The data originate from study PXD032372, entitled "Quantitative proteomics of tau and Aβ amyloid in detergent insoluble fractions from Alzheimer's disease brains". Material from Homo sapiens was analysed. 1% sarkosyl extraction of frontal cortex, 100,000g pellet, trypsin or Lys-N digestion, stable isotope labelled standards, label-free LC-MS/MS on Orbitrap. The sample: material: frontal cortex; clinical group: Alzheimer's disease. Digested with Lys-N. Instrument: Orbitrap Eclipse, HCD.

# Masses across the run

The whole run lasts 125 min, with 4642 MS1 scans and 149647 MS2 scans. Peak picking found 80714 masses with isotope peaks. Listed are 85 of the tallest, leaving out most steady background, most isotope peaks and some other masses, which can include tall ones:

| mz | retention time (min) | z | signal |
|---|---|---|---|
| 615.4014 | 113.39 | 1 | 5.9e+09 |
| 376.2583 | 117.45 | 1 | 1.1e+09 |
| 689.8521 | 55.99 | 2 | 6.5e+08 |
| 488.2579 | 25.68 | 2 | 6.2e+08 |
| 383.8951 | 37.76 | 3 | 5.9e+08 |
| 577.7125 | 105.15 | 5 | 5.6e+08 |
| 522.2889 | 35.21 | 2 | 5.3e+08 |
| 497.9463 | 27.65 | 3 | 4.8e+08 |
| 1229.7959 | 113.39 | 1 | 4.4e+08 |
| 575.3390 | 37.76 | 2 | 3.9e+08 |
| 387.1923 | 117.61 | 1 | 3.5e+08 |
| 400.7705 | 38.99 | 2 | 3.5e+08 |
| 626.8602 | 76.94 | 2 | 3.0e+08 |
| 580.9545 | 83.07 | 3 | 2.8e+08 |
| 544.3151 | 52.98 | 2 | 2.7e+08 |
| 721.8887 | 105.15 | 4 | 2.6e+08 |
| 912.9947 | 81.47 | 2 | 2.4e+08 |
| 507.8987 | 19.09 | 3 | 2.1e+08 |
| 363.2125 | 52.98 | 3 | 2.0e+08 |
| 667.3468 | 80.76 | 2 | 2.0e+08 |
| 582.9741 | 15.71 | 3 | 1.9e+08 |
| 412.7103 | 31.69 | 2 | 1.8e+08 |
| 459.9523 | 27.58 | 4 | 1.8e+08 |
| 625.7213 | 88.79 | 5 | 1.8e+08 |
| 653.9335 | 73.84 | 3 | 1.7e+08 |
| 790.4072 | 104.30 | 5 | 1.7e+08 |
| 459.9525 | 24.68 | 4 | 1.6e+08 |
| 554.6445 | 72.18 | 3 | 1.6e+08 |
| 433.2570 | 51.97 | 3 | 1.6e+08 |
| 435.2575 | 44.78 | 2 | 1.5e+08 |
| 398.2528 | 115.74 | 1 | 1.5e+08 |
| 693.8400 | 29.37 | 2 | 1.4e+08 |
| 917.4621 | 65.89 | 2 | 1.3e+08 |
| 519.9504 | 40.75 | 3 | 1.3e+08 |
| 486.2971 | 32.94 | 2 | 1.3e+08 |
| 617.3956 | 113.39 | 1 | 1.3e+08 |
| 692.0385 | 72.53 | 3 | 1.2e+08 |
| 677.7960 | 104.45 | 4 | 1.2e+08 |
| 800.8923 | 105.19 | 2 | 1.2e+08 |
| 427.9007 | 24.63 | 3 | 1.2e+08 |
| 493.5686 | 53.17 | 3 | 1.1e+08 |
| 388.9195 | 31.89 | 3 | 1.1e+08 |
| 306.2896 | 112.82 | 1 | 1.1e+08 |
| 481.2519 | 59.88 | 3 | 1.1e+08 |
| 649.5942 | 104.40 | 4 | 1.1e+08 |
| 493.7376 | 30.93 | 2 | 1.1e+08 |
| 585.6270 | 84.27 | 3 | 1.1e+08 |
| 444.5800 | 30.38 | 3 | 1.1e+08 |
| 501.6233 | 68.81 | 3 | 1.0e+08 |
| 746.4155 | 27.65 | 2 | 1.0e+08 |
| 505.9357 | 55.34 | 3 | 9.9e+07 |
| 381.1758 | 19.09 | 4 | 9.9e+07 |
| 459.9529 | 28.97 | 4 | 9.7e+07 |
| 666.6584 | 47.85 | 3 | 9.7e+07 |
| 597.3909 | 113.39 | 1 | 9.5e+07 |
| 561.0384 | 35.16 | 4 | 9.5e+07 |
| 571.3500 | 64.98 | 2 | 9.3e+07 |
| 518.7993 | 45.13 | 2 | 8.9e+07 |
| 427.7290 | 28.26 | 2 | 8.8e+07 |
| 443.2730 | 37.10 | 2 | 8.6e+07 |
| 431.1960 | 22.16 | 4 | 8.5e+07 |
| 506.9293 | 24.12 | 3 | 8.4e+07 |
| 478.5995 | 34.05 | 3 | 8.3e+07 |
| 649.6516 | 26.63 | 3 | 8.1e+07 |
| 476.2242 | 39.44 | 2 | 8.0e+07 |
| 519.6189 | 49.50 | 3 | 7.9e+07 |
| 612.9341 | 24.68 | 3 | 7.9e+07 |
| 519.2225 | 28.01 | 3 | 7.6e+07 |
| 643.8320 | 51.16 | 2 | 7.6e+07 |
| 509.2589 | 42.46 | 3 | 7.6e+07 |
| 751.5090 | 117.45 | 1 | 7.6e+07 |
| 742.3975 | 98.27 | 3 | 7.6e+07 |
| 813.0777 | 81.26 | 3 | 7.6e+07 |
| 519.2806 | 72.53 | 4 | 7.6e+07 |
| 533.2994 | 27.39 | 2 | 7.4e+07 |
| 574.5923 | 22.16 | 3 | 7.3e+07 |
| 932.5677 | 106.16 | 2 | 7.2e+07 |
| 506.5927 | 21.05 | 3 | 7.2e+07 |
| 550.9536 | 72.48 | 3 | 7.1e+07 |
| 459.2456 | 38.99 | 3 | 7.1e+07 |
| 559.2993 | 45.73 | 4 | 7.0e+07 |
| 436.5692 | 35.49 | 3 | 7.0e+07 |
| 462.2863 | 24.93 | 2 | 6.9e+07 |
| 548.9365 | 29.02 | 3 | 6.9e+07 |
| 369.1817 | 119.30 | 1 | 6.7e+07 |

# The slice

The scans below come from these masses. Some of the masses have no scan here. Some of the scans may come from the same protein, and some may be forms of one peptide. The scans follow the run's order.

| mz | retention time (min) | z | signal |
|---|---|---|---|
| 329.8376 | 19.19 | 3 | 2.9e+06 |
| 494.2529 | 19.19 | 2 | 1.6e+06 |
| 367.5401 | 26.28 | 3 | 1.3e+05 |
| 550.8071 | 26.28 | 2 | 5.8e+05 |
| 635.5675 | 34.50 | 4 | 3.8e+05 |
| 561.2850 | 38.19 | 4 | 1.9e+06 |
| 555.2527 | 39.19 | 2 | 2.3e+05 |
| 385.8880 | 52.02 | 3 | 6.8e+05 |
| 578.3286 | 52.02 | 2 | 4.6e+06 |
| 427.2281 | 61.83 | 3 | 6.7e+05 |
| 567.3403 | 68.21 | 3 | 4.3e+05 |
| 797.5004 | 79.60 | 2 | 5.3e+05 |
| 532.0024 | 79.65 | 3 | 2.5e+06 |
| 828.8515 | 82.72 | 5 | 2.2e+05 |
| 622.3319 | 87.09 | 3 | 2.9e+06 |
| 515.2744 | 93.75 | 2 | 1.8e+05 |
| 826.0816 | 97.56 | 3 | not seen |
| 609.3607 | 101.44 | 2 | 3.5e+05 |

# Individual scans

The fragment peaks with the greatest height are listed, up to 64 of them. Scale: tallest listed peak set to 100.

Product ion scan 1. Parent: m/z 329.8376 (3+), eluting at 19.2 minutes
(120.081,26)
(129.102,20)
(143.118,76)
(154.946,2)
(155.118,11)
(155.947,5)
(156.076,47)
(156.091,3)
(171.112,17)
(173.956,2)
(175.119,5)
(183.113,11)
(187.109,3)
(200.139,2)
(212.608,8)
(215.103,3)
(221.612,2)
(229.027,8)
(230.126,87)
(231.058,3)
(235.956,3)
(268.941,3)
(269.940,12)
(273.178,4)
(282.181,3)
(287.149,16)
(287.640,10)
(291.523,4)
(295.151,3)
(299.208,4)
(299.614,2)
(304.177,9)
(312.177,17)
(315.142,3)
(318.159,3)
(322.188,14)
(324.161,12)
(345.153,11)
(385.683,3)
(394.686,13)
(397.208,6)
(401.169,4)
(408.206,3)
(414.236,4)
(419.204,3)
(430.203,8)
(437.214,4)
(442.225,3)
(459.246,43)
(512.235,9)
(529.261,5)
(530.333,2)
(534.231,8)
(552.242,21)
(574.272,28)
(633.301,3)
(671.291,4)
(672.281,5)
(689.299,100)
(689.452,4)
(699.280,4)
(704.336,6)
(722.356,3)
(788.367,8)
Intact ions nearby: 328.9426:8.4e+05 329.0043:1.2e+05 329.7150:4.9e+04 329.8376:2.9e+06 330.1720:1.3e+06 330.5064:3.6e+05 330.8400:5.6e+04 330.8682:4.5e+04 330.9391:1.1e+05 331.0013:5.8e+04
Call: KAVDDFRH, 99%
Assignments: y_1+ = 156.076, y_2+ = 312.177, y_3+ = 459.246, y_3++ = 230.126, y_4+ = 574.272, y_4++ = 287.640, y_5+ = 689.299, y_5++ = 345.153, y_6+ = 788.367, y_6++ = 394.686, y_7++ = 430.203, b_2+ = 200.139, b_3+ = 299.208, b_4+ = 414.236, b_5+ = 529.261, y_2-NH3+ = 295.151, y_3-NH3++ = 221.612, y_5-H2O+ = 671.291, y_6-H2O++ = 385.683, b_2-NH3+ = 183.113, b_3-NH3+ = 282.181, b_4-NH3+ = 397.208, b_5-NH3+ = 512.235, b_7-NH3++ = 408.206, precursor-NH3+++ = 324.161, internal-AV-CO = 143.118, internal-AV = 171.112, internal-VD-CO = 187.109, internal-VD = 215.103, internal-DD = 231.058, internal-FR = 304.177, internal-AVDD = 401.169, internal-DFR = 419.204, internal-DDFR = 534.231, imm(F) = 120.081

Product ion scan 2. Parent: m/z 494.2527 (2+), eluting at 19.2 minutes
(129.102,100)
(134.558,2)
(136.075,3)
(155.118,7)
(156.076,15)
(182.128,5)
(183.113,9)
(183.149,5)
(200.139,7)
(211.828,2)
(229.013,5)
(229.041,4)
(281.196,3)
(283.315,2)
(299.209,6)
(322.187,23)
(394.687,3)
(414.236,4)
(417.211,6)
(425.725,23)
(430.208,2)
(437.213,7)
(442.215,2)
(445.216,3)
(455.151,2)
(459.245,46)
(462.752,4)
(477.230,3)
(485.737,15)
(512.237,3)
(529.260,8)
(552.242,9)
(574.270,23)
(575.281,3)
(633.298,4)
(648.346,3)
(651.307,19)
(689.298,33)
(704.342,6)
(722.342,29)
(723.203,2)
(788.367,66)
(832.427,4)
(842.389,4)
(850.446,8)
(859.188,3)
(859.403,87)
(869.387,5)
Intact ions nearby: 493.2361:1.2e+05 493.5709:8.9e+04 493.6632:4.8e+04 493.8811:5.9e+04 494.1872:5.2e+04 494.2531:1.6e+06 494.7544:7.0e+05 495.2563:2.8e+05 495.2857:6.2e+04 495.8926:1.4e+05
The same neutral mass as scan 1, in a different charge state and at about the same time. Recurring here: that scan's b_5+, y_1+, y_3+, y_4+, y_5+, y_6+, y_6++ and y_7++.
Call: KAVDDFRH, 99%
Assignments: y_1+ = 156.076, y_3+ = 459.245, y_4+ = 574.270, y_5+ = 689.298, y_6+ = 788.367, y_6++ = 394.687, y_7+ = 859.403, y_7++ = 430.208, b_2+ = 200.139, b_3+ = 299.209, b_4+ = 414.236, b_5+ = 529.260, b_7+ = 832.427, y_3-NH3+ = 442.215, b_2-H2O+ = 182.128, b_2-NH3+ = 183.113, b_3-H2O+ = 281.196, b_5-NH3+ = 512.237, precursor-NH3++ = 485.737

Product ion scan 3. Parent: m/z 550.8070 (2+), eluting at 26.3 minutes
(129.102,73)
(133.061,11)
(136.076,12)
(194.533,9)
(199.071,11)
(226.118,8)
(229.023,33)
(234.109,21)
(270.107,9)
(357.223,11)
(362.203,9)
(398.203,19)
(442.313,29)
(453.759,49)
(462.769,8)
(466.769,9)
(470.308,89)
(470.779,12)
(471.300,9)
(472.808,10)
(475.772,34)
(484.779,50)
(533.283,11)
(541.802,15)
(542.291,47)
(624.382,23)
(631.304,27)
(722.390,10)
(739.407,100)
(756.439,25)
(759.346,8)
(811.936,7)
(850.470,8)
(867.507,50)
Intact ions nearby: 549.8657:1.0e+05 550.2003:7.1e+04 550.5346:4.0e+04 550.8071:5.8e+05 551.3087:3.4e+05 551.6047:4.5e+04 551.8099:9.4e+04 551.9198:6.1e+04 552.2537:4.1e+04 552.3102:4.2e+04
Call: RSILPGDKTN, 99%
Assignments: y_1+ = 133.061, y_2+ = 234.109, y_3+ = 362.203, y_6+ = 631.304, b_3+ = 357.223, b_4+ = 470.308, b_6+ = 624.382, b_7+ = 739.407, b_8+ = 867.507, b_9++ = 484.779, b_8-NH3+ = 850.470, b_9-H2O++ = 475.772, a_4+ = 442.313, precursor-H2O++ = 541.802, precursor-NH3++ = 542.291, internal-PGD = 270.107, internal-PGDK = 398.203

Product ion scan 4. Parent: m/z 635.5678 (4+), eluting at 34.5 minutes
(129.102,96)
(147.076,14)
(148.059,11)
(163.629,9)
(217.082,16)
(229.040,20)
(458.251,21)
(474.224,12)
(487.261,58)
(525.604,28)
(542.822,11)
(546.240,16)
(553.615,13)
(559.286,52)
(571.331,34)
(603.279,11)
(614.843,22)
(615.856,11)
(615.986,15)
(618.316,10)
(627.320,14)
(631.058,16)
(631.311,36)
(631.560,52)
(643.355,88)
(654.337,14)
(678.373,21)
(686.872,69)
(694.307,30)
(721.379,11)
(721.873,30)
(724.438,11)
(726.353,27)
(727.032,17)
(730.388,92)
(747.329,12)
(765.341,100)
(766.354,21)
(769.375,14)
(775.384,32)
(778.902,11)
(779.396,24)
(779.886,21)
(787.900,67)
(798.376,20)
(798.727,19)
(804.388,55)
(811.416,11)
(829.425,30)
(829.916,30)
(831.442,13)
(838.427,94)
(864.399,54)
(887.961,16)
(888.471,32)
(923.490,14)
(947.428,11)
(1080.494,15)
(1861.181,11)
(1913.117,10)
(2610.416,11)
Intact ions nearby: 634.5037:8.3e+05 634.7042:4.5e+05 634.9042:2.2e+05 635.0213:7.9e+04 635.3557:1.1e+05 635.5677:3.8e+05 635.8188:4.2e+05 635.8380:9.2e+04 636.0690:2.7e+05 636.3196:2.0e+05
Call: KSFSEDAVTDSSGSGTLPRARGRAS, 99%
Assignments: y_10++ = 542.822, y_11++ = 571.331, y_12++ = 614.843, y_13++ = 643.355, y_14++ = 686.872, y_14+++ = 458.251, y_15++ = 730.388, y_15+++ = 487.261, y_16++ = 787.900, y_16+++ = 525.604, y_17++ = 838.427, y_17+++ = 559.286, y_18++ = 887.961, y_19++ = 923.490, y_19+++ = 615.986, y_20+++ = 654.337, y_22+++ = 726.353, y_23+++ = 775.384, y_24+++ = 804.388, b_6+ = 694.307, b_7+ = 765.341, b_8+ = 864.399, b_10+ = 1080.494, y_15-H2O++ = 721.379, y_15-NH3++ = 721.873, y_16-H2O++ = 778.902, y_16-NH3++ = 779.396, y_17-H2O++ = 829.425, y_17-NH3++ = 829.916, b_7-H2O+ = 747.329, b_9-H2O++ = 474.224, precursor-H2O++++ = 631.058, precursor-NH3++++ = 631.311, internal-SE = 217.082, precursor-NH3++++ 13C = 631.560

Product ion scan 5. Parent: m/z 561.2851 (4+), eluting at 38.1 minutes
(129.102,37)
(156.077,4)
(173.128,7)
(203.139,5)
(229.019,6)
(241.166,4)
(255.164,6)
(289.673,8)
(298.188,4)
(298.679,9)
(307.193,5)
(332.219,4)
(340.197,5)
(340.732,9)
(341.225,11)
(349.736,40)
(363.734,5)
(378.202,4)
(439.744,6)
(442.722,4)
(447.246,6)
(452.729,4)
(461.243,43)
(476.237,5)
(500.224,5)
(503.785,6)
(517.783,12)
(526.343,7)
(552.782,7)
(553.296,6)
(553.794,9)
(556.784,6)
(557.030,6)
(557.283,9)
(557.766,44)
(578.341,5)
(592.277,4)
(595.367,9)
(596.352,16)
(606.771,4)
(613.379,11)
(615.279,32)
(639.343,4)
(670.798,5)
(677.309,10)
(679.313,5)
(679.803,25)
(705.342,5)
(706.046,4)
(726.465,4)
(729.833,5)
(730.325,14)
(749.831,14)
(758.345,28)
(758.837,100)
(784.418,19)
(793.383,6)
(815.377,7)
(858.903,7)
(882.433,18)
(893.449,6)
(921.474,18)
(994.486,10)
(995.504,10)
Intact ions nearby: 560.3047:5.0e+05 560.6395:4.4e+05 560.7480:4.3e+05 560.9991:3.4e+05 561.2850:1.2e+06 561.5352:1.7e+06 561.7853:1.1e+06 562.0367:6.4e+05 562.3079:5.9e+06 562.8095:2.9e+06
Call: KQRLLSGNYSFIPDAMTATE, 55% / none of these, 45%
Assignments: b_4+ = 526.343, b_6+ = 726.465, b_6++ = 363.734, b_4-NH3++ = 255.164, b_11-NH3++ = 639.343, precursor-H2O++++ = 556.784, precursor-NH3++++ = 557.030, precursor-NH3++++ 13C = 557.283

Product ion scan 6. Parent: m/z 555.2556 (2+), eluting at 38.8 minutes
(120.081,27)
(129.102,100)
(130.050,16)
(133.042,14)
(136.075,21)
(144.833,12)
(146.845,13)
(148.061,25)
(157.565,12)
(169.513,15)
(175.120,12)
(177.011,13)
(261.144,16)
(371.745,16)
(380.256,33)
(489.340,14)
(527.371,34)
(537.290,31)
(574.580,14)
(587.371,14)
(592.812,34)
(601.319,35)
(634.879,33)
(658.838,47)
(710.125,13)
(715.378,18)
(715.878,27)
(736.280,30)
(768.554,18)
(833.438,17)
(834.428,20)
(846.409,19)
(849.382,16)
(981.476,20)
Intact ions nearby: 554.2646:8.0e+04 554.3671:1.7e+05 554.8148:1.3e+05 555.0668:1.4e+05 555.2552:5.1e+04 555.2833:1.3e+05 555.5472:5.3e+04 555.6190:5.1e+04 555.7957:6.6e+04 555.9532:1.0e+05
Call: KM[+15.9949]SDEEILE, 90%
Assignments: y_1+ = 148.061, y_2+ = 261.144, b_6+ = 736.280, b_7+ = 849.382, y_1-H2O+ = 130.050

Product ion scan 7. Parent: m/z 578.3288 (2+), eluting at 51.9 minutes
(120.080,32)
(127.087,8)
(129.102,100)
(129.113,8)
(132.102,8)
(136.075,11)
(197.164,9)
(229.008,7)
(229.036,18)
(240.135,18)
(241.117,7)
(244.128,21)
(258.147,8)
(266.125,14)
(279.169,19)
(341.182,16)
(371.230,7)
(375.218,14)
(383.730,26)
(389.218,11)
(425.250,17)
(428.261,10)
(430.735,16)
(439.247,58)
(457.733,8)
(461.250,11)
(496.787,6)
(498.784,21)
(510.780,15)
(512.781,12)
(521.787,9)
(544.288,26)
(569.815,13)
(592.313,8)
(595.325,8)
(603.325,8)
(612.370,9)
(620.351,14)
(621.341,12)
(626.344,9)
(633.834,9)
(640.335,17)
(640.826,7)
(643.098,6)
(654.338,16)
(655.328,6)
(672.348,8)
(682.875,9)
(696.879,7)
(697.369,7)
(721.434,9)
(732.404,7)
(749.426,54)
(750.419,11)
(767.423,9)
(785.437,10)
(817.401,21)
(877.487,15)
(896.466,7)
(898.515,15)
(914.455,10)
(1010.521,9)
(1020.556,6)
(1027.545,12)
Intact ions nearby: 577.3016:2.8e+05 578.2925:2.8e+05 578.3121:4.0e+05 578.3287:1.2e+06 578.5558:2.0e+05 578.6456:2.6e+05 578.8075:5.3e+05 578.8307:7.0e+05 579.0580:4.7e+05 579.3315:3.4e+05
Call: KELLQHQFL, 99%
Assignments: y_1+ = 132.102, y_2+ = 279.169, y_4+ = 544.288, y_5+ = 672.348, y_6+ = 785.437, y_7+ = 898.515, y_8+ = 1027.545, b_2+ = 258.147, b_3+ = 371.230, b_5+ = 612.370, b_6+ = 749.426, b_6++ = 375.218, b_7+ = 877.487, b_7++ = 439.247, b_8++ = 512.781, y_3-H2O+ = 389.218, y_5-NH3+ = 655.328, y_8-NH3+ = 1010.521, b_2-H2O+ = 240.135, b_2-NH3+ = 241.117, b_6-NH3+ = 732.404, b_7-NH3++ = 430.735, a_6+ = 721.434, precursor-NH3++ = 569.815, internal-QH = 266.125, imm(F) = 120.080

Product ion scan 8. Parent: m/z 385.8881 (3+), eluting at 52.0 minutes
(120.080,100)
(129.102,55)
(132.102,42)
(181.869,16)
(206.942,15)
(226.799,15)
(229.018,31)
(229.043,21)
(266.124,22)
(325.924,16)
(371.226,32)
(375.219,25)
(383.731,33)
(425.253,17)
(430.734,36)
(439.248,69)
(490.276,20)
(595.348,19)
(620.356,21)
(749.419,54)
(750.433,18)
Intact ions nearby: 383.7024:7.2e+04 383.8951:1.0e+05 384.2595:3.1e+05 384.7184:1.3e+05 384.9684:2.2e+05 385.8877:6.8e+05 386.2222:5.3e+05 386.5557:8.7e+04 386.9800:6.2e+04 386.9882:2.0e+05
The same neutral mass as scan 7, in a different charge state and at about the same time. Recurring here: scan 7's b_3+, b_6++, b_7++ and y_1+.
Call: KELLQHQFL, 99%
Assignments: y_1+ = 132.102, b_3+ = 371.226, b_6++ = 375.219, b_7++ = 439.248, b_5-NH3+ = 595.348, b_7-NH3++ = 430.734, internal-QH = 266.124, imm(F) = 120.080

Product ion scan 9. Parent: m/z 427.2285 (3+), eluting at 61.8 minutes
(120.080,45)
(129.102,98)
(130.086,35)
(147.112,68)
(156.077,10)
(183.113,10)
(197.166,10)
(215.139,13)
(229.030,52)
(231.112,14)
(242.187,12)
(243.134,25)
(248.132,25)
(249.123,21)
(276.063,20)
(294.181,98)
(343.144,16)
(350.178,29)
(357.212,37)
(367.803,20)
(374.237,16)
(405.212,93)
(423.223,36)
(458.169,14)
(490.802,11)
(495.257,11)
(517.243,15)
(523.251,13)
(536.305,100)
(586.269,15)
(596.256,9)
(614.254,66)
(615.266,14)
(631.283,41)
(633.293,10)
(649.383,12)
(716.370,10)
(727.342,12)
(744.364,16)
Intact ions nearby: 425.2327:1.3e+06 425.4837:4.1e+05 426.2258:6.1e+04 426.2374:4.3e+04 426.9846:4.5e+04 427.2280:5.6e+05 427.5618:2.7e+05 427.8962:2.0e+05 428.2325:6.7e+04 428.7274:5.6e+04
Call: KIDC[+57.0215]NLLEFK, 99%
Assignments: y_1+ = 147.112, y_2+ = 294.181, y_3+ = 423.223, y_4+ = 536.305, y_5+ = 649.383, b_2+ = 242.187, b_3+ = 357.212, b_4+ = 517.243, b_5+ = 631.283, b_6+ = 744.364, y_1-H2O+ = 129.102, y_1-NH3+ = 130.086, y_3-H2O+ = 405.212, b_5-NH3+ = 614.254, b_6-NH3+ = 727.342, a_6+ = 716.370, internal-LE-CO = 215.139, internal-LE = 243.134, internal-DC[+57.0215] = 276.063, imm(F) = 120.080

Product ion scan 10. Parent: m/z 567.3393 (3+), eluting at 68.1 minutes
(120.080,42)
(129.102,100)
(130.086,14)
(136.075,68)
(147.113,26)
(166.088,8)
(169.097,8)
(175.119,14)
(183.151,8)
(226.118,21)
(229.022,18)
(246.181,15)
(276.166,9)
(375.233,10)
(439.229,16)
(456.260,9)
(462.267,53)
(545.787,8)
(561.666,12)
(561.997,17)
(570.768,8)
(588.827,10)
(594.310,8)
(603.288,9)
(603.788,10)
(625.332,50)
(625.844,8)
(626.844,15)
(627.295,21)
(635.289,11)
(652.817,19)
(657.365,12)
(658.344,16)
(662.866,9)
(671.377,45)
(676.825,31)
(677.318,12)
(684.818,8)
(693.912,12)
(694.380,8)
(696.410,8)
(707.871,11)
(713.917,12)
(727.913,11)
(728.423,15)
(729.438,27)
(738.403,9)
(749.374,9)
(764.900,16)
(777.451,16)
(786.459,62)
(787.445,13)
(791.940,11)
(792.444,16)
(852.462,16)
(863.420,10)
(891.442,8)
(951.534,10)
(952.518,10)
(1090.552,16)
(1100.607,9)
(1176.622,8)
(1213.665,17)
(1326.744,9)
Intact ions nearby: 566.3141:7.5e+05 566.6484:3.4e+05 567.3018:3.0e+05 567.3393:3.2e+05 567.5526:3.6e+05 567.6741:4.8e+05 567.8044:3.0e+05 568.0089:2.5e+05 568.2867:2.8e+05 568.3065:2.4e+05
Call: KNAGSLLTRSLAEIVK, 90%
Assignments: y_1+ = 147.113, y_2+ = 246.181, y_13++ = 693.912, y_14++ = 729.438, y_15++ = 786.459, b_13++ = 671.377, b_14++ = 727.913, b_15++ = 777.451, y_1-H2O+ = 129.102, y_1-NH3+ = 130.086, b_2-NH3+ = 226.118, b_13-NH3++ = 662.866, precursor-NH3+++ = 561.666, precursor-NH3+++ 13C = 561.997
Likely interfering peptide: KWSVHIAMHPQVNIYSVTR [z=4] - y_1+ = 175.119, y_2+ = 276.166, y_3+ = 375.233, y_4+ = 462.267, y_5+ = 625.332, y_7+ = 852.462

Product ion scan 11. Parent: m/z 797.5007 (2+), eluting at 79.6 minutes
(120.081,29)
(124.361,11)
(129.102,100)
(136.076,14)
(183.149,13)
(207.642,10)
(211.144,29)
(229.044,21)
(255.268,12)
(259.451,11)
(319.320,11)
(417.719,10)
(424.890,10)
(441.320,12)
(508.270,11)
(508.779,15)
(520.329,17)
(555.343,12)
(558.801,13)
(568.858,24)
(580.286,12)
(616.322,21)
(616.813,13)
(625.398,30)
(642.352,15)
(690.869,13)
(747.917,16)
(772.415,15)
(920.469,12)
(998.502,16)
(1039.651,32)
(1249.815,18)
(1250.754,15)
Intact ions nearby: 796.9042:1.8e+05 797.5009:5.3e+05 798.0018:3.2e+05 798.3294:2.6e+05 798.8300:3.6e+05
Call: KIAKPLSSLTPLIAAA, 90%
Assignments: b_4+ = 441.320, b_10+ = 1039.651, b_10++ = 520.329, b_11++ = 568.858, b_12++ = 625.398

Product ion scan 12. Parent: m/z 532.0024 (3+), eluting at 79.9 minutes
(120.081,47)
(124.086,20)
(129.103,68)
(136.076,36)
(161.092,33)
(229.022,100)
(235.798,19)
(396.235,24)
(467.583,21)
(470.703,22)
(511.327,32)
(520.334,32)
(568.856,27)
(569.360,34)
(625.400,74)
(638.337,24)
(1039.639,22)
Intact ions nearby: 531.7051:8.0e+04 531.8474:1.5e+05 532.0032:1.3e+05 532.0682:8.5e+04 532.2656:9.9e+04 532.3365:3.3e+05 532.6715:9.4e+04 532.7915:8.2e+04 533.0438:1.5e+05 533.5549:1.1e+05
Same neutral mass as scan 11, at another charge and at about the same time. Recurring here: scan 11's b_10+, b_10++, b_11++ and b_12++.
Call: KIAKPLSSLTPLIAAA, 90%
Assignments: y_2+ = 161.092, b_10+ = 1039.639, b_10++ = 520.334, b_11++ = 568.856, b_12++ = 625.400, b_10-H2O++ = 511.327, b_11++ 13C = 569.360

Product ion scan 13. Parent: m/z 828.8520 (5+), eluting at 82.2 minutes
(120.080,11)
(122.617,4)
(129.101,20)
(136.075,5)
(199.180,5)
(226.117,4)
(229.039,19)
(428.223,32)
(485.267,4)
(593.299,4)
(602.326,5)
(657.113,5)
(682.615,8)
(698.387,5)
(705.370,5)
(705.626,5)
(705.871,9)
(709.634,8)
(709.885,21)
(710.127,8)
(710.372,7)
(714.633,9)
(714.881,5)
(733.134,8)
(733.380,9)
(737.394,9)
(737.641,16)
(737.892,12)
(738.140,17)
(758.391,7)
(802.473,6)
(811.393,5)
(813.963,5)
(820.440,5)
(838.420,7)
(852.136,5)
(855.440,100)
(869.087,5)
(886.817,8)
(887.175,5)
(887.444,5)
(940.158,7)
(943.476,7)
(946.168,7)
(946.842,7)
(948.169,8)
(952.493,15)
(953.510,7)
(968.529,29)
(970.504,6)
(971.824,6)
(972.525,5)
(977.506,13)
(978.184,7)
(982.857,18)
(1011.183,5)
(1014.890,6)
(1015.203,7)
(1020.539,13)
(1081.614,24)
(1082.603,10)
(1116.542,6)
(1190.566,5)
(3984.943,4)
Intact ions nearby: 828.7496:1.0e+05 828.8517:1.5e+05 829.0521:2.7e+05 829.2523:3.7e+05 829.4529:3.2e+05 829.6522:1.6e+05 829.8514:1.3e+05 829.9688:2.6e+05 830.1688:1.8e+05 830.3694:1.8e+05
Call: KVGQVIRVIC[+57.0215]ILSHPIKNTNDANSC[+57.0215]QIIIPQNQVNR, 60% / none of these, 40%
Assignments: y_6+ = 758.391, y_7+ = 855.440, y_7++ = 428.223, y_8+ = 968.529, y_9+ = 1081.614, b_14++ = 802.473, b_24+++ = 886.817, b_25+++ = 940.158, b_26+++ = 982.857, b_27+++ = 1020.539, y_7-NH3+ = 838.420, y_12-NH3++ = 733.380

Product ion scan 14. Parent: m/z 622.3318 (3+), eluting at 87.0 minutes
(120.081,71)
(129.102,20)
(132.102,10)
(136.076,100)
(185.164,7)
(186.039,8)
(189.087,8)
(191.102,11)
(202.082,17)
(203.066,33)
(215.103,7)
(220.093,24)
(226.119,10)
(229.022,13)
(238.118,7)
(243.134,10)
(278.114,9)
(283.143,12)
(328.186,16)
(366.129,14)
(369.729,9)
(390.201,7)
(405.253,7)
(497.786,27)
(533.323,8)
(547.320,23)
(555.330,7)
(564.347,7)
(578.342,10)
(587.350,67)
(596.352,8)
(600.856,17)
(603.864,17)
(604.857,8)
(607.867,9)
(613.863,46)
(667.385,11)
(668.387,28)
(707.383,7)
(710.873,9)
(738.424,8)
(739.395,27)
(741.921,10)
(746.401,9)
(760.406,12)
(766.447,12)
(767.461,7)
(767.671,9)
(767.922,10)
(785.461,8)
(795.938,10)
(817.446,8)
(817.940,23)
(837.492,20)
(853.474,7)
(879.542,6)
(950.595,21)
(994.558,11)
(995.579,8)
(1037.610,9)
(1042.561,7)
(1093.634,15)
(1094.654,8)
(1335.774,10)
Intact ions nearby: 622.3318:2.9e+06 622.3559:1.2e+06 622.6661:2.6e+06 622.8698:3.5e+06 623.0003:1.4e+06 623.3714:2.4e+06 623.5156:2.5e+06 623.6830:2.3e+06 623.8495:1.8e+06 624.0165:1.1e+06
Call: KKNPQAVLDVLEFYNS, 99%
Assignments: y_2+ = 220.093, b_2++ = 129.102, b_5+ = 596.352, b_6+ = 667.385, b_7+ = 766.447, b_8+ = 879.542, b_9+ = 994.558, b_9++ = 497.786, b_10+ = 1093.634, b_10++ = 547.320, b_11++ = 603.864, b_12+ = 1335.774, b_12++ = 668.387, b_13++ = 741.921, y_2-H2O+ = 202.082, y_2-NH3+ = 203.066, y_3-NH3+ = 366.129, b_5-H2O+ = 578.342, internal-DV = 215.103, internal-PQ = 226.119, internal-LE = 243.134, internal-YN = 278.114, internal-VLD = 328.186, internal-LEF = 390.201, imm(F) = 120.081, imm(Y) = 136.076

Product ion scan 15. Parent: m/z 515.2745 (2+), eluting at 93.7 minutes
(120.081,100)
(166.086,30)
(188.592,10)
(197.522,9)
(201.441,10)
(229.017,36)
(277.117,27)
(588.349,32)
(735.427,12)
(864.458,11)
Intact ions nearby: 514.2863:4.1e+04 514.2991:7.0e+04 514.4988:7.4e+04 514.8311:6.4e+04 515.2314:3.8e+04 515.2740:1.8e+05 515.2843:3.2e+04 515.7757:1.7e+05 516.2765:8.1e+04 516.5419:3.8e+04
Call: KGAAIFFEF, 85% / none of these, 15%
Assignments: y_1+ = 166.086, b_6+ = 588.349, b_7+ = 735.427, b_8+ = 864.458, y_2-H2O+ = 277.117, imm(F) = 120.081

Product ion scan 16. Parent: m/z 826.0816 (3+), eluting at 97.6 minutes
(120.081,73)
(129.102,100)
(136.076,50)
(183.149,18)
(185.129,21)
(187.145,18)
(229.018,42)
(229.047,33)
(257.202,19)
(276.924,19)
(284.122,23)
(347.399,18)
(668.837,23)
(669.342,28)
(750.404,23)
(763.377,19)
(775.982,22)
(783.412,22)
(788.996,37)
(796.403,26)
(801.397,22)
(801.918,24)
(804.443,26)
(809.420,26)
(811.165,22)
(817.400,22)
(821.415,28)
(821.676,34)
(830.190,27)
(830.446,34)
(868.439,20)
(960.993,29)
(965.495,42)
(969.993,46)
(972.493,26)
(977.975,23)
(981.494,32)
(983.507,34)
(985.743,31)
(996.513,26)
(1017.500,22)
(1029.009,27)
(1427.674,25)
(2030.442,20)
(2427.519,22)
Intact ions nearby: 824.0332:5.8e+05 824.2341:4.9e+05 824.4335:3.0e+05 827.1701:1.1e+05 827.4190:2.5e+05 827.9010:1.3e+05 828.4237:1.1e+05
Call: no peptide assigned

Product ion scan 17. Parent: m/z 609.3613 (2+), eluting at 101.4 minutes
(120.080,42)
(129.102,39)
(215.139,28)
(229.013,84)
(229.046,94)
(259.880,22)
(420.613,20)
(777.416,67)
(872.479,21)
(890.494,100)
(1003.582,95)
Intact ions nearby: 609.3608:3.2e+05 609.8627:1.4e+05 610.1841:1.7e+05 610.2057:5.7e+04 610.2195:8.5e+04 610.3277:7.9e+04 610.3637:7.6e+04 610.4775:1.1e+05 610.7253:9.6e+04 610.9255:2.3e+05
Call: KFVSISDLLVP, 90%
Assignments: y_2+ = 215.139, b_7+ = 777.416, b_8+ = 890.494, b_9+ = 1003.582, b_8-H2O+ = 872.479, imm(F) = 120.080

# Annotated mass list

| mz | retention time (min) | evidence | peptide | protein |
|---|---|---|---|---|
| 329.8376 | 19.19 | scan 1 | KAVDDFRH | ATP6V1C1 |
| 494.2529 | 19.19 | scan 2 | KAVDDFRH | ATP6V1C1 |
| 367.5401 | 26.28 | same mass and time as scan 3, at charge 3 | RSILPGDKTN | PAK1 |
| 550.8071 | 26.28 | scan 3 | RSILPGDKTN | PAK1 |
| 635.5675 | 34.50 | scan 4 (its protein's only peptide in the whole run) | KSFSEDAVTDSSGSGTLPRARGRAS | INF2 (rests on one peptide) |
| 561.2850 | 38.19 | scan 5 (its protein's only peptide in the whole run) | KQRLLSGNYSFIPDAMTATE (uncertain) | MSH5, if the peptide is right (rests on one peptide) |
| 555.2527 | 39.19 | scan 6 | KM[+15.9949]SDEEILE | PAK1 |
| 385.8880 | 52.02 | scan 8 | KELLQHQFL | PAK1 |
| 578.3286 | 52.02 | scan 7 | KELLQHQFL | PAK1 |
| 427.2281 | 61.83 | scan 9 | KIDC[+57.0215]NLLEFK | ATP6V1C1 |
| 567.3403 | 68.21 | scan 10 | KNAGSLLTRSLAEIVK | ATP6V1C1 |
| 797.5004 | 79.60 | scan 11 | KIAKPLSSLTPLIAAA | PAK1 |
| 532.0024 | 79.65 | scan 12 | KIAKPLSSLTPLIAAA | PAK1 |
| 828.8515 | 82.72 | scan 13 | KVGQVIRVIC[+57.0215]ILSHPIKNTNDANSC[+57.0215]QIIIPQNQVNR (uncertain) | GDI2, if the peptide is right |
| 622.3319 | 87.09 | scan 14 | KKNPQAVLDVLEFYNS | PAK1 |
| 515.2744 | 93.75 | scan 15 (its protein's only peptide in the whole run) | KGAAIFFEF | AIDA (rests on one peptide) |
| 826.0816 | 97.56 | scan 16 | not assigned | - |
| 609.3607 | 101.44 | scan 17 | KFVSISDLLVP | GDI2 |

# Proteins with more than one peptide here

- Scans 1, 2, 9 and 10: 3 peptides of V-type proton ATPase subunit C 1 (ATP6V1C1, P21283). These scans cover residues 156-171, 232-239 and 373-382 of its 382 residues.
- Scans 3, 6, 7, 8, 11, 12 and 14: 5 peptides of Serine/threonine-protein kinase PAK 1 (PAK1, Q13153). These scans cover residues 56-65, 118-133, 247-255 and 513-537 of its 545 residues.